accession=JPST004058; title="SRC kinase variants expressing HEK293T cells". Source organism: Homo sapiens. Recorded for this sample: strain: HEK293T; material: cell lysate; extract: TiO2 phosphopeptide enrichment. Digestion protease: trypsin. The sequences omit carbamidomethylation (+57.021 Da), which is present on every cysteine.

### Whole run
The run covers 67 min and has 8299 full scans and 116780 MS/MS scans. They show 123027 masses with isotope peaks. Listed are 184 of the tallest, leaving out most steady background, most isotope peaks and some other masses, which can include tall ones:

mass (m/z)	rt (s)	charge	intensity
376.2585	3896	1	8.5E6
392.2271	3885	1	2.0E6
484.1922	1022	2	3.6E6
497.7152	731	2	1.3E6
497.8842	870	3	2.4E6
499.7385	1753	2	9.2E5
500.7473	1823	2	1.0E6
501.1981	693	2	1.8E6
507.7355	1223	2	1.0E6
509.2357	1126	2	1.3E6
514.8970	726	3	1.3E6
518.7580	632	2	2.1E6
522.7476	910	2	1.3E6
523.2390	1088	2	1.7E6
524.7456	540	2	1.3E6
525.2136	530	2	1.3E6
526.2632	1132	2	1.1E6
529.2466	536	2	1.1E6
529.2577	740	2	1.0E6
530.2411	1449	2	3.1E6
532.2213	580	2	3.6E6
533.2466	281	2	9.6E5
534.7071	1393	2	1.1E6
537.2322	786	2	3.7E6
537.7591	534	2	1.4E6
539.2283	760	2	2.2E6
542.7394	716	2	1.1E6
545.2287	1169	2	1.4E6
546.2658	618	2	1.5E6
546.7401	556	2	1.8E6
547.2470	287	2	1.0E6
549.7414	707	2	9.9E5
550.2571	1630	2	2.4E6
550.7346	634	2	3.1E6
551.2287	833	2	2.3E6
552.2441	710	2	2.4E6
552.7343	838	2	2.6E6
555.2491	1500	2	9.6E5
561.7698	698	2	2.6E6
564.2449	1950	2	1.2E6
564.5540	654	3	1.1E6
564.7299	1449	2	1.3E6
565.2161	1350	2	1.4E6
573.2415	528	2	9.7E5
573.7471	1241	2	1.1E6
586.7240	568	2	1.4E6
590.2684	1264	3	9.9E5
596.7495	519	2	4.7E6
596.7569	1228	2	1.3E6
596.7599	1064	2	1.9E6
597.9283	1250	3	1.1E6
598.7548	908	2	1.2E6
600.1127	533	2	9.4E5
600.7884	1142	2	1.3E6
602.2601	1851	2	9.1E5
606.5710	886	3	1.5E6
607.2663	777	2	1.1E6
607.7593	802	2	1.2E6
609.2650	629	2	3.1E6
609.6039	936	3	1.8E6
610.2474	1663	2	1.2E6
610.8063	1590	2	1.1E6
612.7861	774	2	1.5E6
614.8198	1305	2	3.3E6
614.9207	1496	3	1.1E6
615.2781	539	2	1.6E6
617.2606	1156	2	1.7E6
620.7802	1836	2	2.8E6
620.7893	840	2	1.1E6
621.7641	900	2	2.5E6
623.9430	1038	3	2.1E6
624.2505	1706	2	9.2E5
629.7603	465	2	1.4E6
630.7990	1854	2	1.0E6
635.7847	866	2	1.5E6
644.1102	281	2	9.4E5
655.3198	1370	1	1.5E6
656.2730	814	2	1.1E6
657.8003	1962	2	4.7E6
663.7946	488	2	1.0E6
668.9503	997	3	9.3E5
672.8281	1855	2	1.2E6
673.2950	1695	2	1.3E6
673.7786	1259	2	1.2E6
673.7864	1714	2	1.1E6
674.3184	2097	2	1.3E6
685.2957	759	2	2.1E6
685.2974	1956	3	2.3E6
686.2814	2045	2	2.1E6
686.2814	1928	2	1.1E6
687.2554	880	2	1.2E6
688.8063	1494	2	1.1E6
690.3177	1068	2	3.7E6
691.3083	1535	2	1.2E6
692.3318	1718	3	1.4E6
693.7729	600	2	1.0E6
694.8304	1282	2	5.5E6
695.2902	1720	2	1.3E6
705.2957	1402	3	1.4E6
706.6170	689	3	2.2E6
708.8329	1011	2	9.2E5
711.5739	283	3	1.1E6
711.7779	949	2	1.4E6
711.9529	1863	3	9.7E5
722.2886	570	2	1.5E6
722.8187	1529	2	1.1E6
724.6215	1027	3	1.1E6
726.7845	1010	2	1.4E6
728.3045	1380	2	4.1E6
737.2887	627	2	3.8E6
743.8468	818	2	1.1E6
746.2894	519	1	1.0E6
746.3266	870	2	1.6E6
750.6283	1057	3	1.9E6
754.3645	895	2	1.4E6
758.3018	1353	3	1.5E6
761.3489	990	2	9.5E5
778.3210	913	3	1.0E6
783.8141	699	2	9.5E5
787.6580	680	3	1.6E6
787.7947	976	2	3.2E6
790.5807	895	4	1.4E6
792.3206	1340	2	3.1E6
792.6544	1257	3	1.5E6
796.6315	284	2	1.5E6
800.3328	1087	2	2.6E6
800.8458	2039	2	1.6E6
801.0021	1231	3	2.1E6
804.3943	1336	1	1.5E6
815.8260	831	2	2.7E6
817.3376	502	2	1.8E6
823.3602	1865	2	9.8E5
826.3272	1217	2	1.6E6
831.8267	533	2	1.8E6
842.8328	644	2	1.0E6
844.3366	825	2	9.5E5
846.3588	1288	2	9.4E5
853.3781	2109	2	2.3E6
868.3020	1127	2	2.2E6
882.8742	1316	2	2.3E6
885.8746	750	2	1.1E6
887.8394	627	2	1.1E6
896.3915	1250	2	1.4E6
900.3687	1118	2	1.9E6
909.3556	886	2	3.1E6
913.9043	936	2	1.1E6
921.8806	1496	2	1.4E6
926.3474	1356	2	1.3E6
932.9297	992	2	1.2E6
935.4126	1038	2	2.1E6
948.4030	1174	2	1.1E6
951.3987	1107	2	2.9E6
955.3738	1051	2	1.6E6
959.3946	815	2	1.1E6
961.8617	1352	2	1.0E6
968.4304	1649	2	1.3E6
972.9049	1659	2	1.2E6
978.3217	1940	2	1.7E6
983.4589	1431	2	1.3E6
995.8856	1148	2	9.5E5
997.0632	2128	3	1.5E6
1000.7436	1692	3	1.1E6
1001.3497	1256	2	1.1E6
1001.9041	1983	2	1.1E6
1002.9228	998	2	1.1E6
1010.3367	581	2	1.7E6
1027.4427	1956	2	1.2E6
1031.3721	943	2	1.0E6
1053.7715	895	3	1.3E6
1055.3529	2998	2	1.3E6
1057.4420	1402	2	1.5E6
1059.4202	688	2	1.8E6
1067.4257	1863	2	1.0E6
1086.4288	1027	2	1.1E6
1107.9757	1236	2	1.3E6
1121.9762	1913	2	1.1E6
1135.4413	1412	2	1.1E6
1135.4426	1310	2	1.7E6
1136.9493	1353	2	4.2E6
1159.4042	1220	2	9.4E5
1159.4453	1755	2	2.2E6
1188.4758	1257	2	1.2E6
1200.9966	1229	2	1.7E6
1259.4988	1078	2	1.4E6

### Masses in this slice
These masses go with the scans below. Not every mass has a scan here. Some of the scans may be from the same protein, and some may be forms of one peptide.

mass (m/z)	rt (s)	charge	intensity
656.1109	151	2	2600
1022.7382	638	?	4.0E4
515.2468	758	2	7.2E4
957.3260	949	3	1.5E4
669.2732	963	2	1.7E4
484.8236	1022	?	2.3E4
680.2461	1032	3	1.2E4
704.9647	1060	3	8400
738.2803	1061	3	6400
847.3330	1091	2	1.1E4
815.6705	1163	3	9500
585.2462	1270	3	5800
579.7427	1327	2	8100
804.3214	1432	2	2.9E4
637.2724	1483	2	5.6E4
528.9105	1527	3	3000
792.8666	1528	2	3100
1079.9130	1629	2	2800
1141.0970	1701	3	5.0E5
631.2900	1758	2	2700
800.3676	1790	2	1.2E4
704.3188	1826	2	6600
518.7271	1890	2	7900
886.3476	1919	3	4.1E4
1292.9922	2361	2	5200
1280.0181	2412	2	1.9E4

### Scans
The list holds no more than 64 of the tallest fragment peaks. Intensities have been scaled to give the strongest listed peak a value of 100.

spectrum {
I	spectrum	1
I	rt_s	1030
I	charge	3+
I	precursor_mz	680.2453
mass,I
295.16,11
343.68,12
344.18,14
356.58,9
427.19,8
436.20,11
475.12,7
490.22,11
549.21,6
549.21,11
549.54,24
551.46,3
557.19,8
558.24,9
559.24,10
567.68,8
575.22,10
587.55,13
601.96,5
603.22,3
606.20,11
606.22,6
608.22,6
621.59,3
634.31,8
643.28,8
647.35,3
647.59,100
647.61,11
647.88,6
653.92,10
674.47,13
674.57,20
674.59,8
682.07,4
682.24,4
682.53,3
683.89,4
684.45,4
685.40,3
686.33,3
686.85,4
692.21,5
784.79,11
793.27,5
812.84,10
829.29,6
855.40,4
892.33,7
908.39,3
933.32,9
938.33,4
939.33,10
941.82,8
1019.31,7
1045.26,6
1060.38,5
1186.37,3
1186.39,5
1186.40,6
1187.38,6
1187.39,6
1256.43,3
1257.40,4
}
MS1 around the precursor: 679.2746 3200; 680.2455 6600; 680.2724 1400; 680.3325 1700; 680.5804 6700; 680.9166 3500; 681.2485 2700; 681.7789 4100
Labelled peaks:
295.16  y4 2+
343.68  y5 2+
427.19  y6 2+
606.22  y8 2+
549.21  y11 3+
587.55  y12 3+
938.33  y13 2+
557.19  b4
1186.37  b8
647.59  prec-H3PO4 3+
674.57  prec-NH3 3+
Sequences that fit: {"YDDYRDY(ph)DS(ph)PERER": 0.75, "YDDY(ph)RDYDS(ph)PERER": 0.10, "something else": 0.15}
These differ only in where the modification sits.

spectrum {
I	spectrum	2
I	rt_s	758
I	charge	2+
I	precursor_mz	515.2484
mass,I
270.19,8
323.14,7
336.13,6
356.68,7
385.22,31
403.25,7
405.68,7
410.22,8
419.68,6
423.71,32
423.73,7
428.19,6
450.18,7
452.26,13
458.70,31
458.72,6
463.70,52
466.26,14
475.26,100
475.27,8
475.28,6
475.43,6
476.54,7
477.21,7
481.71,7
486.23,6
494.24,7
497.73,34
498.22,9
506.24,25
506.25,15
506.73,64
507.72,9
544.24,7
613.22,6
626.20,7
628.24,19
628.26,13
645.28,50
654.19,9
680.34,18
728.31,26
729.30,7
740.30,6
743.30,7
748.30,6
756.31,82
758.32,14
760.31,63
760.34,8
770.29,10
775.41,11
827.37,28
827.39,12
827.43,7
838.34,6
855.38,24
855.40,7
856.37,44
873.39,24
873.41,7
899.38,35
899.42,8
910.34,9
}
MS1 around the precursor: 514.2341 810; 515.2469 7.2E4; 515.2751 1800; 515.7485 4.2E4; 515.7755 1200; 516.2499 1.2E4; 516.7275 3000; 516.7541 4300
Labelled peaks:
645.28  y4
323.14  y4 2+
760.31  y5
458.70  y6 2+
270.19  b2
385.22  b3
628.24  b4
756.31  b5
855.38  b6
428.19  b6 2+
899.38  y6-NH3
838.34  b6-NH3
419.68  b6-NH3 2+
728.31  a5
827.37  a6
466.26  prec-H3PO4 2+
506.24  prec-H2O 2+
506.73  prec-NH3 2+
Sequences that fit: {"LRDY(ph)QVR": 0.98}

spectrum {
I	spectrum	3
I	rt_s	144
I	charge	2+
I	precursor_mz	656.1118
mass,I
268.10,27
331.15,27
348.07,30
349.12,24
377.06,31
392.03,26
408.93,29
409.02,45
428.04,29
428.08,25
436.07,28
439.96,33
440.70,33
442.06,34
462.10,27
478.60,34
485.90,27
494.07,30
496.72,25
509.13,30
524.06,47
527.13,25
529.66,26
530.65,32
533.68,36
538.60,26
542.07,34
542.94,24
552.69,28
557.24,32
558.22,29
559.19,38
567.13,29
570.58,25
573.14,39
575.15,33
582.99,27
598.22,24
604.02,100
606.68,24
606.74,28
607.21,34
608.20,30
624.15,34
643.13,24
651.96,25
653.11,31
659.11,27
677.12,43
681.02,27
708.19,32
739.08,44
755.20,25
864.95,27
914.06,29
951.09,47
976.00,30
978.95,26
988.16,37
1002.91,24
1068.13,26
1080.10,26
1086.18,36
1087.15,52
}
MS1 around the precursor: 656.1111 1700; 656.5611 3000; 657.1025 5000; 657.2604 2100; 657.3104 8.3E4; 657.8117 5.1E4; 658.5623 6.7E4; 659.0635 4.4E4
Labelled peaks: none
Sequences that fit: no peptide assigned

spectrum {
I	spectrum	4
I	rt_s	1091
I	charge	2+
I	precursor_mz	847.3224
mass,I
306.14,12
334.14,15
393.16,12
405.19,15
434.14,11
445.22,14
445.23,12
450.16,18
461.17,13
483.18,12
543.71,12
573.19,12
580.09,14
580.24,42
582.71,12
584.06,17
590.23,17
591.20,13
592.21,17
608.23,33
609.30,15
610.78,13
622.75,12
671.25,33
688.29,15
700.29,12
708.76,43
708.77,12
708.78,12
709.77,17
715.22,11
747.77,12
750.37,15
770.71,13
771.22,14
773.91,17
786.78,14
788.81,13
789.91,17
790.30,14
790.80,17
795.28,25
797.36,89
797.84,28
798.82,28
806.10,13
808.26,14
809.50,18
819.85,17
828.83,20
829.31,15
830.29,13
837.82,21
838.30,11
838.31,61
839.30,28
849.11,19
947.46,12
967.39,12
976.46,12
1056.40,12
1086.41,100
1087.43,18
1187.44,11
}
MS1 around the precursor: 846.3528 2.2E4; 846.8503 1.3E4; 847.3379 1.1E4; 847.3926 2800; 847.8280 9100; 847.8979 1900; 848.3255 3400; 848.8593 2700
Labelled peaks:
1086.41  y8
543.71  y8 2+
1187.44  y9
622.75  y10 2+
708.77  y12 2+
790.30  y13 2+
450.16  b4
608.23  b6
671.25  y11-H2O 2+
590.23  b6-H2O
591.20  b6-NH3
838.31  prec-H2O 2+
790.80  y13 2+ M+1
Sequences that fit: {"NYGDGTPY(ph)DHMTSR": 0.85, "something else": 0.15}

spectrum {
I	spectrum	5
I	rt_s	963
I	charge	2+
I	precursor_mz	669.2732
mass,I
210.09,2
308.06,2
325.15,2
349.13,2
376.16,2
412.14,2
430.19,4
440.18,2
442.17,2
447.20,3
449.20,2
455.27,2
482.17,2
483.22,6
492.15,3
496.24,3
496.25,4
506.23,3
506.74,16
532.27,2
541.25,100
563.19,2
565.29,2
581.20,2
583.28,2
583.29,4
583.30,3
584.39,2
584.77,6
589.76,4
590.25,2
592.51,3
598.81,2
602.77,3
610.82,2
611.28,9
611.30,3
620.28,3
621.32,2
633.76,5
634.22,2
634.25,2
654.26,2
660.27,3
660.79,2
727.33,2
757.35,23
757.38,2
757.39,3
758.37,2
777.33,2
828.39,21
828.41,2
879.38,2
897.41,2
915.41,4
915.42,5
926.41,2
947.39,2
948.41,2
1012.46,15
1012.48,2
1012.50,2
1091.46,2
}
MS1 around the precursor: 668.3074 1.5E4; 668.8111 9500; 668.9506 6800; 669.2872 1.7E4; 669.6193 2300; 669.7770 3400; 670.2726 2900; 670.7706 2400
Labelled peaks:
496.25  y4
583.29  y5
757.35  y7
828.39  y8
915.42  y9
1012.46  y10
506.74  y10 2+
633.76  y12 2+
581.20  b6
897.41  y9-H2O
449.20  y9-H2O 2+
541.25  y11-H3PO4 2+
584.77  y12-H3PO4 2+
308.06  b3-H2O
492.15  b5-H2O
483.22  b6-H3PO4
563.19  b6-H2O
620.28  prec-H3PO4 2+
660.27  prec-H2O 2+
430.19  internal-PSASS
Sequences that fit: {"ASS(ph)PSASSSSSFR": 0.98}

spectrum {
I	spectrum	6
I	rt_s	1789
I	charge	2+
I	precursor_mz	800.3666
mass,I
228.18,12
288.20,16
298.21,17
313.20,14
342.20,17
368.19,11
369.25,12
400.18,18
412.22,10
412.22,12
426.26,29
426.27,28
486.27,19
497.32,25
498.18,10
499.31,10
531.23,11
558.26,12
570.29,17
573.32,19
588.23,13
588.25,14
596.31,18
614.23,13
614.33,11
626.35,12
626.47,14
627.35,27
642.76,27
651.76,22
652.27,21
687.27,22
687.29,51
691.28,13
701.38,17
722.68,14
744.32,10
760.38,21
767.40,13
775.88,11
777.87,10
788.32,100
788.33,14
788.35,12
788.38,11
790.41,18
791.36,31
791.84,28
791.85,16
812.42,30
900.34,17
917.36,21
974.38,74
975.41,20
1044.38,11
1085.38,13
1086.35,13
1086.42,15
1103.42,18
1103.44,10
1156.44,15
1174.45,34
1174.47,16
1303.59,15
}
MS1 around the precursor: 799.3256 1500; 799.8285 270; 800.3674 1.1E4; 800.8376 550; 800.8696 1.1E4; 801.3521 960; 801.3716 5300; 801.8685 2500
Labelled peaks:
288.20  y2
531.23  y3
691.28  y4
788.32  y5
917.36  y6
974.38  y7
1103.42  y8
1174.45  y9
651.76  y10 2+
687.27  y11 2+
298.21  b3
426.27  b4
497.32  b5
626.35  b6
812.42  b8
900.34  y6-NH3
1156.44  y9-H2O
642.76  y10-H2O 2+
791.36  prec-H2O 2+
791.85  prec-NH3 2+
Sequences that fit: {"LLAQAEGEPCY(ph)IR": 0.99}

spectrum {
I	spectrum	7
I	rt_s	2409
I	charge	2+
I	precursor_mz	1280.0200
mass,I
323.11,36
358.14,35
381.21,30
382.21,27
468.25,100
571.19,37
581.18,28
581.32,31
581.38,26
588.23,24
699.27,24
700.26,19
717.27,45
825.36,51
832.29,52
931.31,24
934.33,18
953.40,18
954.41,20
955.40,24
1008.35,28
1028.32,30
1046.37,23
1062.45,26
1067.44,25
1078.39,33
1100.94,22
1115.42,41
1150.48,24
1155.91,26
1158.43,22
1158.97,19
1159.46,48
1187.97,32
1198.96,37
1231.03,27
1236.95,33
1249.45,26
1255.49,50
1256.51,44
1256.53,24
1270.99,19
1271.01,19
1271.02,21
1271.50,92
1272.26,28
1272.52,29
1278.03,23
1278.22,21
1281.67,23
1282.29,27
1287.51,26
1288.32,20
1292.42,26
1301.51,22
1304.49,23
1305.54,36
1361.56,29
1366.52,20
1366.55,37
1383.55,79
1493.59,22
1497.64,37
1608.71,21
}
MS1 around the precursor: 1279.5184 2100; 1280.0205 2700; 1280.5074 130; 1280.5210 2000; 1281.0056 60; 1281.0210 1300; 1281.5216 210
Labelled peaks:
381.21  y3
468.25  y4
953.40  y7
1067.44  y8
1255.49  y10
1383.55  y11
1100.94  y18 2+
358.14  b3
588.23  b5
717.27  b6
832.29  b7
1366.55  y11-NH3
571.19  b5-NH3
700.26  b6-NH3
1158.43  b10-NH3
1271.01  prec-NH3 2+
954.41  y7 M+1
955.40  y7 M+2
Sequences that fit: {"NQDETEDTELQGMNEY(ph)LSSFK via the M+1 peak": 0.90}

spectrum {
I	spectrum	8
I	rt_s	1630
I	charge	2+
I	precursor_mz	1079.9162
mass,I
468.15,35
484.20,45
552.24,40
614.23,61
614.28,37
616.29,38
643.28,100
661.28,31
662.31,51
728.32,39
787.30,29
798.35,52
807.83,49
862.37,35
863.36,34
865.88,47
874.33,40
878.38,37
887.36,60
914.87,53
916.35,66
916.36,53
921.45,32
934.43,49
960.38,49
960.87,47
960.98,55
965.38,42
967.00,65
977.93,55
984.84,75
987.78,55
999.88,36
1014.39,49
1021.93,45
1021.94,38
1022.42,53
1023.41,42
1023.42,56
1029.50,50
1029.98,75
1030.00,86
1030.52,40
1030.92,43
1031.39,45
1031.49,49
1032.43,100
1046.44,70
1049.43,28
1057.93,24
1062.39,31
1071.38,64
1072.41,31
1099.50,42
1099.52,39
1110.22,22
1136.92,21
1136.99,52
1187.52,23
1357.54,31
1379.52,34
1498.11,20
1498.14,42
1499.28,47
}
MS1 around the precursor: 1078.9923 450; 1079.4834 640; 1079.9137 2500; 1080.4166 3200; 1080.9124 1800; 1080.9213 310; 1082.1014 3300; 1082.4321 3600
Labelled peaks:
787.30  y7
874.33  y8
643.28  b6
934.43  y10-H3PO4
1014.39  y10-H2O
1187.52  b12-H3PO4
1030.92  prec-H3PO4 2+
Sequences that fit: {"SMNPNVS(ph)MVSSASSS(ph)PSSSR": 0.10, "SMNPNVS(ph)MVSSASSSPS(ph)SSR": 0.05, "SMNPNVS(ph)MVSSASSSPSSS(ph)R": 0.05, "SMNPNVS(ph)MVSSASSSPSS(ph)SR": 0.05, "something else": 0.75}
These differ only in where the modification sits.

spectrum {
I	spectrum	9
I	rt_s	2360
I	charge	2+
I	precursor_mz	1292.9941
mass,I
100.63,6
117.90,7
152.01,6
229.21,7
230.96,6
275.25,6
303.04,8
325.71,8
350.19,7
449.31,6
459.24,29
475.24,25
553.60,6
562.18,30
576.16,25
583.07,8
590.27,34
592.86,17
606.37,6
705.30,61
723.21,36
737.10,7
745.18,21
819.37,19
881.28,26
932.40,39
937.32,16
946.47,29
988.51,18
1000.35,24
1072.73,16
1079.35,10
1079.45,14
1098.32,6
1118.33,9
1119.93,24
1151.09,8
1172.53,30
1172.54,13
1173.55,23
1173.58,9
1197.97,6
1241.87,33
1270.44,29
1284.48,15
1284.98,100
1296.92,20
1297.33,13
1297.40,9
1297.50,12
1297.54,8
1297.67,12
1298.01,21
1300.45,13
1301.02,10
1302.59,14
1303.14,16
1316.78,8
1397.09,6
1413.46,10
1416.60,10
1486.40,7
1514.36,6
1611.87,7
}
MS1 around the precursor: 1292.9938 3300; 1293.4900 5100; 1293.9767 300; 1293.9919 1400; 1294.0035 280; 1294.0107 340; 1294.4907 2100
Labelled peaks:
475.24  y3
590.27  y4
705.30  y5
1172.54  y9
1416.60  y11
723.21  b5
881.28  b7
1413.46  b11
1284.48  prec-NH3 2+
Sequences that fit: {"NSFY(ph)MGTCQDEPEQLDDWNR": 0.85, "something else": 0.15}

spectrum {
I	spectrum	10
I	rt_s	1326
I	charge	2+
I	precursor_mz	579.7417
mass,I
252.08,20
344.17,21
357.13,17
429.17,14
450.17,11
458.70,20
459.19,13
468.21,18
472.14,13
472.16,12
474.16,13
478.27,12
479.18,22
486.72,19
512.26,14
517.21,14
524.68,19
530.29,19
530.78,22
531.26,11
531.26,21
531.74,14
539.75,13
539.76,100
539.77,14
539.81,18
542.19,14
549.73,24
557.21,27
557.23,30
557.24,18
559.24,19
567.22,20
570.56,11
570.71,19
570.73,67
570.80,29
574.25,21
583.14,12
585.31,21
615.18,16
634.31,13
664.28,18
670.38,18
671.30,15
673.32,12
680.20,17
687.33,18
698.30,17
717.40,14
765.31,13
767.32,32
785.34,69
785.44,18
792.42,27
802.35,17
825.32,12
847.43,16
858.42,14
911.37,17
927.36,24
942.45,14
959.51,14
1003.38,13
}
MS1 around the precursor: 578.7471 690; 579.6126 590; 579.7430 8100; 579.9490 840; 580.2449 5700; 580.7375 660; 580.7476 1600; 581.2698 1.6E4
Labelled peaks:
574.25  y3
687.33  y4
344.17  y4 2+
802.35  y5
357.13  b3
472.14  b4
557.23  y3-NH3
785.34  y5-NH3
458.70  y6-NH3 2+
567.22  b5-H2O
570.73  prec-H2O 2+
Sequences that fit: {"(pyro)-QNMDIY(ph)RR": 0.90}

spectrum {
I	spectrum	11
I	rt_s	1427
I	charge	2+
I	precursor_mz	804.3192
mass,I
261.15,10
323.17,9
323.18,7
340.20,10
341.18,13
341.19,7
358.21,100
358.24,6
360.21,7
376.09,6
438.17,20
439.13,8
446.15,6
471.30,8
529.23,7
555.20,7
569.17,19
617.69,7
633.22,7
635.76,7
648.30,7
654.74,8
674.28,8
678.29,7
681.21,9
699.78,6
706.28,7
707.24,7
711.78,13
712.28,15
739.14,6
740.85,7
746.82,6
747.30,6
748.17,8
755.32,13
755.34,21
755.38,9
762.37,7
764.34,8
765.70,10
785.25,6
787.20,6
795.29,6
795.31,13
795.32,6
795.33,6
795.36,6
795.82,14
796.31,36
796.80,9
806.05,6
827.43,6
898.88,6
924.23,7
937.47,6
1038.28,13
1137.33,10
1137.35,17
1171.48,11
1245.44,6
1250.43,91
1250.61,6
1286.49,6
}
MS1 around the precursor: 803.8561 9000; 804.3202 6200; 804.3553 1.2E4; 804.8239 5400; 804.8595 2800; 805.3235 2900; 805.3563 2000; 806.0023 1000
Labelled peaks:
261.15  y2
358.21  y3
471.30  y4
711.78  y10 2+
747.30  y11 2+
438.17  b5
681.21  b6
924.23  b7
1038.28  b8
1137.35  b9
569.17  b9 2+
1250.43  b10
341.18  y3-NH3
755.32  prec-H3PO4 2+
795.32  prec-H2O 2+
795.82  prec-NH3 2+
Sequences that fit: {"GGAHDY(ph)Y(ph)NVLPNK": 0.99}

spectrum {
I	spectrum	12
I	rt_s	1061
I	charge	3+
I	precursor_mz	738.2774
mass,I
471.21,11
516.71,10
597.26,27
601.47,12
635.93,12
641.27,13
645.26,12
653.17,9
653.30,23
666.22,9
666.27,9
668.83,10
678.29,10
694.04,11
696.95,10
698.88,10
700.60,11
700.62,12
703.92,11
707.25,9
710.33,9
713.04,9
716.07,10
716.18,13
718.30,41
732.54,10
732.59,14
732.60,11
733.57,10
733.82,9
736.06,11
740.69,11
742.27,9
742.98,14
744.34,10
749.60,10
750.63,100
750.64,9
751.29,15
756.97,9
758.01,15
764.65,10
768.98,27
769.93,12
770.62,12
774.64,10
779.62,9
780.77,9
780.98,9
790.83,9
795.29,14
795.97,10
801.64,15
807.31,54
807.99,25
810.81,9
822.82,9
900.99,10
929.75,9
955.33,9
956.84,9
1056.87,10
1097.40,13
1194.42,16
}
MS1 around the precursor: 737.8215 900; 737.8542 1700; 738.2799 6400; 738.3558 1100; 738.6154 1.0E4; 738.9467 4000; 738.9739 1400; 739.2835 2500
Labelled peaks:
653.30  y5
1194.42  b8
780.77  b11 2+
955.33  b14 2+
732.60  prec-NH3 3+
Sequences that fit: {"NY(ph)EYCRLDGQT(ph)PHDER": 0.25, "NY(ph)EY(ph)CRLDGQTPHDER": 0.20, "NYEY(ph)CRLDGQT(ph)PHDER": 0.15, "something else": 0.40}
These differ only in where the modification sits.

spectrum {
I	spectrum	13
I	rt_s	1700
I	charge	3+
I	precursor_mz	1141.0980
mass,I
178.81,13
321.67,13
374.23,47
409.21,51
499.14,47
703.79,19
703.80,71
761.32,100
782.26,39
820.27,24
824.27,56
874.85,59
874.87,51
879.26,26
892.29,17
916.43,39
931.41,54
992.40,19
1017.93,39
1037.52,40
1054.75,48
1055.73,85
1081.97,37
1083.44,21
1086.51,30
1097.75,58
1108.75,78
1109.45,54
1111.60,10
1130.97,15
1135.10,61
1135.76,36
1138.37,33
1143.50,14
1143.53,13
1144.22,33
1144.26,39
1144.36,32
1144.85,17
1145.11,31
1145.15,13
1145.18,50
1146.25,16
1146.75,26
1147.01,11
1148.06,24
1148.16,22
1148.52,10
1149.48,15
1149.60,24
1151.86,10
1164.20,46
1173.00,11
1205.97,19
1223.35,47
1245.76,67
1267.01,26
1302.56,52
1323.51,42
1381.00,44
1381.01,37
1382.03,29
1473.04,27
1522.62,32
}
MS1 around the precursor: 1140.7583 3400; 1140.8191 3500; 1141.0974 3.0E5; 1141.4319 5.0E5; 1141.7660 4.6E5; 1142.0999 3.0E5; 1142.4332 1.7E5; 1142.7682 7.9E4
Labelled peaks: none
Sequences that fit: unknown

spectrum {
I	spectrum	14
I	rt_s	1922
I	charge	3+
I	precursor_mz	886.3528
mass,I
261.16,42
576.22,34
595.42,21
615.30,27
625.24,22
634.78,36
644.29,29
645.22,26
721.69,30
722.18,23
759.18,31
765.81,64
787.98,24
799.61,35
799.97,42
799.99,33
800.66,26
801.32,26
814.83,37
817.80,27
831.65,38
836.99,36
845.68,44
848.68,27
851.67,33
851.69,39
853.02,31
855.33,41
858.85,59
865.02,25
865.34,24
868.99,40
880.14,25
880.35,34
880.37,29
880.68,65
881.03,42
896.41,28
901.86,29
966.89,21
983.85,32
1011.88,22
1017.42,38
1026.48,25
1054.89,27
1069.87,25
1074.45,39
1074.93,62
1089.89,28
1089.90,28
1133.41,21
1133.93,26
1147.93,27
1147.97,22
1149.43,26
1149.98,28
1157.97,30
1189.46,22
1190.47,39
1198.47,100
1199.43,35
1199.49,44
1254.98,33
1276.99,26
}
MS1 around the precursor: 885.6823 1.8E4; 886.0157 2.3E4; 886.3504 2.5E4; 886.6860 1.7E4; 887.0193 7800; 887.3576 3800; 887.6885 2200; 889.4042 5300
Labelled peaks:
896.41  y7
814.83  y12 2+
901.86  y14 2+
1147.93  y18 2+
1198.47  y19 2+
625.24  b5
855.33  b7
634.78  y10-H2O 2+
1189.46  y19-H2O 2+
865.02  prec-CH4SO 3+
880.35  prec-H2O 3+
880.68  prec-NH3 3+
Sequences that fit: {"NFTM(ox)DTESSVY(ph)NFEGEDYREK": 0.90}

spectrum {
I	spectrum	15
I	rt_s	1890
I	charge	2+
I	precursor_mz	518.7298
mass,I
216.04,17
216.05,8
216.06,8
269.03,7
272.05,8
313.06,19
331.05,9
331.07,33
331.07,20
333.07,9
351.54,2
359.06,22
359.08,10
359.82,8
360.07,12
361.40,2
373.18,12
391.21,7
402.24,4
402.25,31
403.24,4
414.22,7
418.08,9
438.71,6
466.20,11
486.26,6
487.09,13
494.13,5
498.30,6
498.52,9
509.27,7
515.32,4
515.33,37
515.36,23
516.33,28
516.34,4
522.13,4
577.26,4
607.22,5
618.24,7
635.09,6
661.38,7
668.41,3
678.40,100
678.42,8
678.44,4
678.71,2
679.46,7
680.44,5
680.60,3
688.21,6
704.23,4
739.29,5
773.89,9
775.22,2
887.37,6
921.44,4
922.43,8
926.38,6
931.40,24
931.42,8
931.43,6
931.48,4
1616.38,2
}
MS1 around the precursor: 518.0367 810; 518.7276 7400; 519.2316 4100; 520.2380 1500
Labelled peaks:
402.25  y3
515.33  y4
678.40  y5
921.44  y6
359.06  b2
522.13  b3
498.30  y4-NH3
331.07  a2
494.13  a3
Sequences that fit: {"DY(ph)YINIR": 0.99}

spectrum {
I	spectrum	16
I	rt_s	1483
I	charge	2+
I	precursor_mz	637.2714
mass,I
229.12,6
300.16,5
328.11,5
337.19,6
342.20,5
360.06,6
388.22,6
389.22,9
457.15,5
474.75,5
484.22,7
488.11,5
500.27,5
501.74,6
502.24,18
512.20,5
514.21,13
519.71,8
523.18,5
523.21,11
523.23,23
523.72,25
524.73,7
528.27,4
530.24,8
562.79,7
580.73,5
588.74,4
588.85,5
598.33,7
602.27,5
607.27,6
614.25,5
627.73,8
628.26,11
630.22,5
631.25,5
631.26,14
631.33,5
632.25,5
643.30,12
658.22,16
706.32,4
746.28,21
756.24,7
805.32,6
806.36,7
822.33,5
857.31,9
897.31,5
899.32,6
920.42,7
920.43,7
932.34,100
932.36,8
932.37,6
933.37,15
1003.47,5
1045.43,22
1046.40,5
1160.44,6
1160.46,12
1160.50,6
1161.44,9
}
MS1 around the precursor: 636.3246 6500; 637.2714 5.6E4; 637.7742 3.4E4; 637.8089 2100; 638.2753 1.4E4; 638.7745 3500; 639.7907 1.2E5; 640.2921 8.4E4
Labelled peaks:
388.22  y4
631.25  y5
746.28  y6
932.34  y8
1045.43  y9
523.21  y9 2+
1160.46  y10
580.73  y10 2+
229.12  b2
342.20  b3
528.27  b5
643.30  b6
857.31  y7-H2O
514.21  y9-H2O 2+
500.27  a5
628.26  prec-H2O 2+
300.16  internal-LGE
488.11  internal-EDY(ph)
Sequences that fit: {"LDLGEDY(ph)PSGK": 0.99}

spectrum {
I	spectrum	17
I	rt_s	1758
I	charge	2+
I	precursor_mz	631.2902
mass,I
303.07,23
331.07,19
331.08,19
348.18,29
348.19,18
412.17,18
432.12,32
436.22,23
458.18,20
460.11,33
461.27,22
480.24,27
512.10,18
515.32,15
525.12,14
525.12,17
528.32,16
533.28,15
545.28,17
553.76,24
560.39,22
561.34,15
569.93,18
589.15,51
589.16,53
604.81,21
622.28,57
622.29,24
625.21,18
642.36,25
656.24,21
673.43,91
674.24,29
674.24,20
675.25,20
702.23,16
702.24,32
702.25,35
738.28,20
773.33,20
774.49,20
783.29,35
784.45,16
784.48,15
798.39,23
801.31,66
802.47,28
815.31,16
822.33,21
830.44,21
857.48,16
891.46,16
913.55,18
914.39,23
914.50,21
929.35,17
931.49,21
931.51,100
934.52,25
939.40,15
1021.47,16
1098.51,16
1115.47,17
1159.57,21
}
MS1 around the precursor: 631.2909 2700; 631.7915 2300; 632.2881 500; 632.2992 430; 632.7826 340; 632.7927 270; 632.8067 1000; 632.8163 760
Labelled peaks:
348.19  y3
461.27  y4
673.43  y6
802.47  y7
931.51  y8
331.07  b2
460.11  b3
589.15  b4
702.24  b5
801.31  b6
914.39  b7
1115.47  b9
784.45  y7-H2O
914.50  y8-NH3
783.29  b6-H2O
303.07  a2
432.12  a3
674.24  a5
622.28  prec-H2O 2+
Sequences that fit: {"SY(ph)EELVLSNK": 0.99}

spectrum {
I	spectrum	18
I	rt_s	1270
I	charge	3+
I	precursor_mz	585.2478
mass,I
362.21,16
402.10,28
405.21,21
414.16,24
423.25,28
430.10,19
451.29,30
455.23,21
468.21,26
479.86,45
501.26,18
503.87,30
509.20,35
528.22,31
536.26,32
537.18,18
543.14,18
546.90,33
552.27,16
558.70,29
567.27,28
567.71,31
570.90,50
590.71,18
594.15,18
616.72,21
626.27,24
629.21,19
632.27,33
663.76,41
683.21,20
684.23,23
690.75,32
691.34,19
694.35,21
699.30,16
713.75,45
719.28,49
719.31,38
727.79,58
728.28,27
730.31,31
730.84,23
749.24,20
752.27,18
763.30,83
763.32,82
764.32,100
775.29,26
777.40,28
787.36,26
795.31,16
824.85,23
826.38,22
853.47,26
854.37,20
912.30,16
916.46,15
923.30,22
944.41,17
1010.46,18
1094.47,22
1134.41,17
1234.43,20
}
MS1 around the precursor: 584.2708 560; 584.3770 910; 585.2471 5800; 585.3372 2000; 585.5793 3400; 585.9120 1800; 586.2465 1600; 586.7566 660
Labelled peaks:
552.27  y4
826.38  y6
663.76  y10 2+
727.79  y11 2+
763.30  y12 2+
509.20  y12 3+
546.90  y13 3+
405.21  y3-H2O
719.28  y11-NH3 2+
795.31  b13-H2O 2+
Sequences that fit: {"DLAQY(ph)DAAHHEEFK": 0.90}

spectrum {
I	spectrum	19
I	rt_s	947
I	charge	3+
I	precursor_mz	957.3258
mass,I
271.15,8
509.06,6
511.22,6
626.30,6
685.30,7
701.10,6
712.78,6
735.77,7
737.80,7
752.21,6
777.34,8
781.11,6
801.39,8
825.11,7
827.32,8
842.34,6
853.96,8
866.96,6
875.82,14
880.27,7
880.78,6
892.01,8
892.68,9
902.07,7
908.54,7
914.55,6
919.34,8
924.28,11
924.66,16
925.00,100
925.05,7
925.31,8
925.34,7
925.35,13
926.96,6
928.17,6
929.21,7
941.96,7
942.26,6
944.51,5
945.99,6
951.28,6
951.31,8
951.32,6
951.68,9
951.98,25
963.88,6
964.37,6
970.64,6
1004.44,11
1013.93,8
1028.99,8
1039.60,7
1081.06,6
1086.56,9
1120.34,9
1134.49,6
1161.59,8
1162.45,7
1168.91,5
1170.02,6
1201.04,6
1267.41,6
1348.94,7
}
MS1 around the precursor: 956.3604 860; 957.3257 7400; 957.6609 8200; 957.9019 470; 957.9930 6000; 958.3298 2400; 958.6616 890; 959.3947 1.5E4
Labelled peaks: none
Sequences that fit: no confident match

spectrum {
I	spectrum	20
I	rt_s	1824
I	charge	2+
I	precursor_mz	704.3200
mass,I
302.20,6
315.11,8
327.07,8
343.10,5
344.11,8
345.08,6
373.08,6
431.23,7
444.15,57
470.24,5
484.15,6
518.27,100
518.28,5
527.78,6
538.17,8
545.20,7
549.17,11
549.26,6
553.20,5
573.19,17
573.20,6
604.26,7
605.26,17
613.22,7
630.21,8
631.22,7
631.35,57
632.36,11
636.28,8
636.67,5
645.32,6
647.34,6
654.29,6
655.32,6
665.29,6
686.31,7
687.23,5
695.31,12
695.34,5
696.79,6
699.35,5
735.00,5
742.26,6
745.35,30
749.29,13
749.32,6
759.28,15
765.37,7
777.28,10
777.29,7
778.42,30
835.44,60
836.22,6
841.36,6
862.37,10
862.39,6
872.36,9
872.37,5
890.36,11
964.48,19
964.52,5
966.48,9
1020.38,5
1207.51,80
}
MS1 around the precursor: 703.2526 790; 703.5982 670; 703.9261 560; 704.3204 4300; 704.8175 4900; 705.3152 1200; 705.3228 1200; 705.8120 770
Labelled peaks:
431.23  y4
518.27  y5
631.35  y6
778.42  y7
835.44  y8
964.48  y9
1207.51  y10
604.26  y10 2+
444.15  b3
573.19  b4
630.21  b5
777.28  b6
890.36  b7
759.28  b6-H2O
872.36  b7-H2O
545.20  a4
749.29  a6
695.31  prec-H2O 2+
345.08  internal-Y(ph)E-CO
373.08  internal-Y(ph)E
Sequences that fit: {"TVY(ph)EGFISAQGR": 0.99}

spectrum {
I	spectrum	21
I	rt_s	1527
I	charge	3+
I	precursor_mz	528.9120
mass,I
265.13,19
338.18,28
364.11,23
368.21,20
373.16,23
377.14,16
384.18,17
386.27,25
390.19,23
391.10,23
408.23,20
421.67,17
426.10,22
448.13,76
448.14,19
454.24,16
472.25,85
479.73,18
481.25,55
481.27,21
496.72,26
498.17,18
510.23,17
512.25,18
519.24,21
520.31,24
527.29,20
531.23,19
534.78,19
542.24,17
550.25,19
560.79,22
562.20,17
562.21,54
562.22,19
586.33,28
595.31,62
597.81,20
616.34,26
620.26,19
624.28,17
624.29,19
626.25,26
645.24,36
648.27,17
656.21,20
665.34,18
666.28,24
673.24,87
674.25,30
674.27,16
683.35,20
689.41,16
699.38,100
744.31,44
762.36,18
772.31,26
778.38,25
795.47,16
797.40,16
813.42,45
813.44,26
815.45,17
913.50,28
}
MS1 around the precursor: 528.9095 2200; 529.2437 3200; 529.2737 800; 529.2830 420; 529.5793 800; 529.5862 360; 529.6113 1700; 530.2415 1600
Labelled peaks:
472.25  y4
699.38  y6
813.42  y7
597.81  y11 2+
391.10  b2
448.13  b3
673.24  b5
772.31  b6
454.24  y4-H2O
560.79  y10-NH3 2+
656.21  b5-NH3
645.24  a5
744.31  a6
Sequences that fit: {"FY(ph)GPQVNNISHTK": 0.99}

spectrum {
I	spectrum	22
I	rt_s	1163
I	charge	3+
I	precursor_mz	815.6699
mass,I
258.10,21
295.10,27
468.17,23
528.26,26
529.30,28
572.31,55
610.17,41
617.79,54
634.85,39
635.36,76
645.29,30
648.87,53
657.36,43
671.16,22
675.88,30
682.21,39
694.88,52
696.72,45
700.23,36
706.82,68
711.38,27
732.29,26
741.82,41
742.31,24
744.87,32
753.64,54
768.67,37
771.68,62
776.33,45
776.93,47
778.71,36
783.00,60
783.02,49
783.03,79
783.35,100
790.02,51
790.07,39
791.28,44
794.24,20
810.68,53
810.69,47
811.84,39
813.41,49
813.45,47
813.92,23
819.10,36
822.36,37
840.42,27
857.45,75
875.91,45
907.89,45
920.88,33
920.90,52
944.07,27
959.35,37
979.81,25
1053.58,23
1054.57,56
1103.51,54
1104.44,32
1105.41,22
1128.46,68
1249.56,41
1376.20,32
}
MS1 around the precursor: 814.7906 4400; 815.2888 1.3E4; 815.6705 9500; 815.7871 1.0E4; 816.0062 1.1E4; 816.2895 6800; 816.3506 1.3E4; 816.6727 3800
Labelled peaks:
529.30  y5
857.45  y8
1053.58  y10
634.85  y12 2+
813.41  y16 2+
696.72  b12 2+
711.38  y7-H2O
840.42  y8-NH3
468.17  b4-H3PO4
783.02  prec-H3PO4 3+
783.35  prec-H3PO4 3+ M+1
Sequences that fit: {"HTS(ph)CS(ph)SAGNDSKPVQEAPSVAR": 0.15, "HT(ph)SCS(ph)SAGNDSKPVQEAPSVAR": 0.15, "HTS(ph)CSS(ph)AGNDSKPVQEAPSVAR": 0.15, "HT(ph)SCSS(ph)AGNDSKPVQEAPSVAR": 0.15, "something else": 0.40}
These differ only in where the modification sits.

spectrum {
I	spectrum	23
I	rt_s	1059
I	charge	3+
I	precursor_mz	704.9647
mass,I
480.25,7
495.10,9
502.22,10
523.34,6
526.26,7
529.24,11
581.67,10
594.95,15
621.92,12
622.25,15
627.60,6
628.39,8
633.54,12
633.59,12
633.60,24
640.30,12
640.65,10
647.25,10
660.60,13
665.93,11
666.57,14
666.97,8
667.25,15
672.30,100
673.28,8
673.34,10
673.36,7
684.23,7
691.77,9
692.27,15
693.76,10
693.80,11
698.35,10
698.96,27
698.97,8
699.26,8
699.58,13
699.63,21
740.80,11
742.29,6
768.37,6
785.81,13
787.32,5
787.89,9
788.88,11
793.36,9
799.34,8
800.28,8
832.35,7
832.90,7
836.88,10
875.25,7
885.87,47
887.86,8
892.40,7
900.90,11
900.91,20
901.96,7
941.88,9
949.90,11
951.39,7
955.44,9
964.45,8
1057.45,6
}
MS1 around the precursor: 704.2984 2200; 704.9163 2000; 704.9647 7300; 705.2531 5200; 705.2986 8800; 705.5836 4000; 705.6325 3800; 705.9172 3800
Labelled peaks:
800.28  y5
691.77  y10 2+
742.29  y11 2+
885.87  y14 2+
949.90  y15 2+
633.60  y15 3+
793.36  y13-H3PO4 2+
836.88  y14-H3PO4 2+
900.91  y15-H3PO4 2+
672.30  prec-H3PO4 3+
698.96  prec-H2O 3+
692.27  y10 2+ M+1
Sequences that fit: {"DVQSSLTHSSRDSY(ph)RS(ph)K": 0.25, "DVQSSLTHSSRDS(ph)Y(ph)RSK": 0.20, "DVQSSLTHSSRDS(ph)YRS(ph)K": 0.10, "DVQSSLTHSS(ph)RDSY(ph)RSK": 0.05, "something else": 0.40}
These differ only in where the modification sits.

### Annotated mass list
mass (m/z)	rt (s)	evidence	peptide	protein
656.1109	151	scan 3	unknown	-
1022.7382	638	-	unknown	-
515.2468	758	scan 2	LRDY(ph)QVR	SMARCA5
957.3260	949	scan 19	unknown	-
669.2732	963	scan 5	ASS(ph)PSASSSSSFR	ZC3H3
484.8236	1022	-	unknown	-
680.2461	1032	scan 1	YDDYRDY(ph)DS(ph)PERER (site uncertain)	RBM5
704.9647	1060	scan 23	DVQSSLTHSSRDSY(ph)RS(ph)K (only a guess)	NKTR, if the peptide is right
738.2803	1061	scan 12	NY(ph)EYCRLDGQT(ph)PHDER (only a guess)	SMARCA5, if the peptide is right
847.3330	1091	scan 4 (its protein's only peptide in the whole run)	NYGDGTPY(ph)DHMTSR	TCF4 (rests on one peptide)
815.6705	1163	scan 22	HTS(ph)CS(ph)SAGNDSKPVQEAPSVAR (only a guess)	STIM2, if the peptide is right
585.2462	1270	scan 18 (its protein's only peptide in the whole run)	DLAQY(ph)DAAHHEEFK	NUCB1 (rests on one peptide)
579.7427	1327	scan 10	(pyro)-QNMDIY(ph)RR	RBM5
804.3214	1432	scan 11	GGAHDY(ph)Y(ph)NVLPNK	PM20D2
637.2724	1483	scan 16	LDLGEDY(ph)PSGK	DHX15
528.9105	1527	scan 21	FY(ph)GPQVNNISHTK	WASL
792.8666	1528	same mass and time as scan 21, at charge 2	FY(ph)GPQVNNISHTK	WASL
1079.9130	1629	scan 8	SMNPNVS(ph)MVSSASSS(ph)PSSSR (only a guess)	SATB2, if the peptide is right
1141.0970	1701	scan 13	unknown	-
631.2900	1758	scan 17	SY(ph)EELVLSNK	BRWD1
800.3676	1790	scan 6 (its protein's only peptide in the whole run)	LLAQAEGEPCY(ph)IR	TYK2 (rests on one peptide)
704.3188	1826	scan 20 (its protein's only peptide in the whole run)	TVY(ph)EGFISAQGR	FANCL (rests on one peptide)
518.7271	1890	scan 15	DY(ph)YINIR	DHX15
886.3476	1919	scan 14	NFTM(ox)DTESSVY(ph)NFEGEDYREK	SMARCA5
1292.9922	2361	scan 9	NSFY(ph)MGTCQDEPEQLDDWNR	NUMA1
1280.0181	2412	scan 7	NQDETEDTELQGMNEY(ph)LSSFK via the M+1 peak	CHD4

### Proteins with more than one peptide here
- Scans 1 and 10: 2 peptides of RNA-binding protein 5 (RBM5, P52756). These scans cover residues 51-64 and 674-681 of its 815 residues.
- Scans 2 and 14: 2 peptides of SWI/SNF-related matrix-associated actin-dependent regulator of chromatin subfamily A member 5 (SMARCA5, O60264). These scans cover residues 180-186 and 702-722 of its 1052 residues. Scan 12 may belong here too.
- Scans 15 and 16: 2 peptides of ATP-dependent RNA helicase DHX15 (DHX15, O43143). These scans cover residues 7-17 and 684-690 of its 795 residues.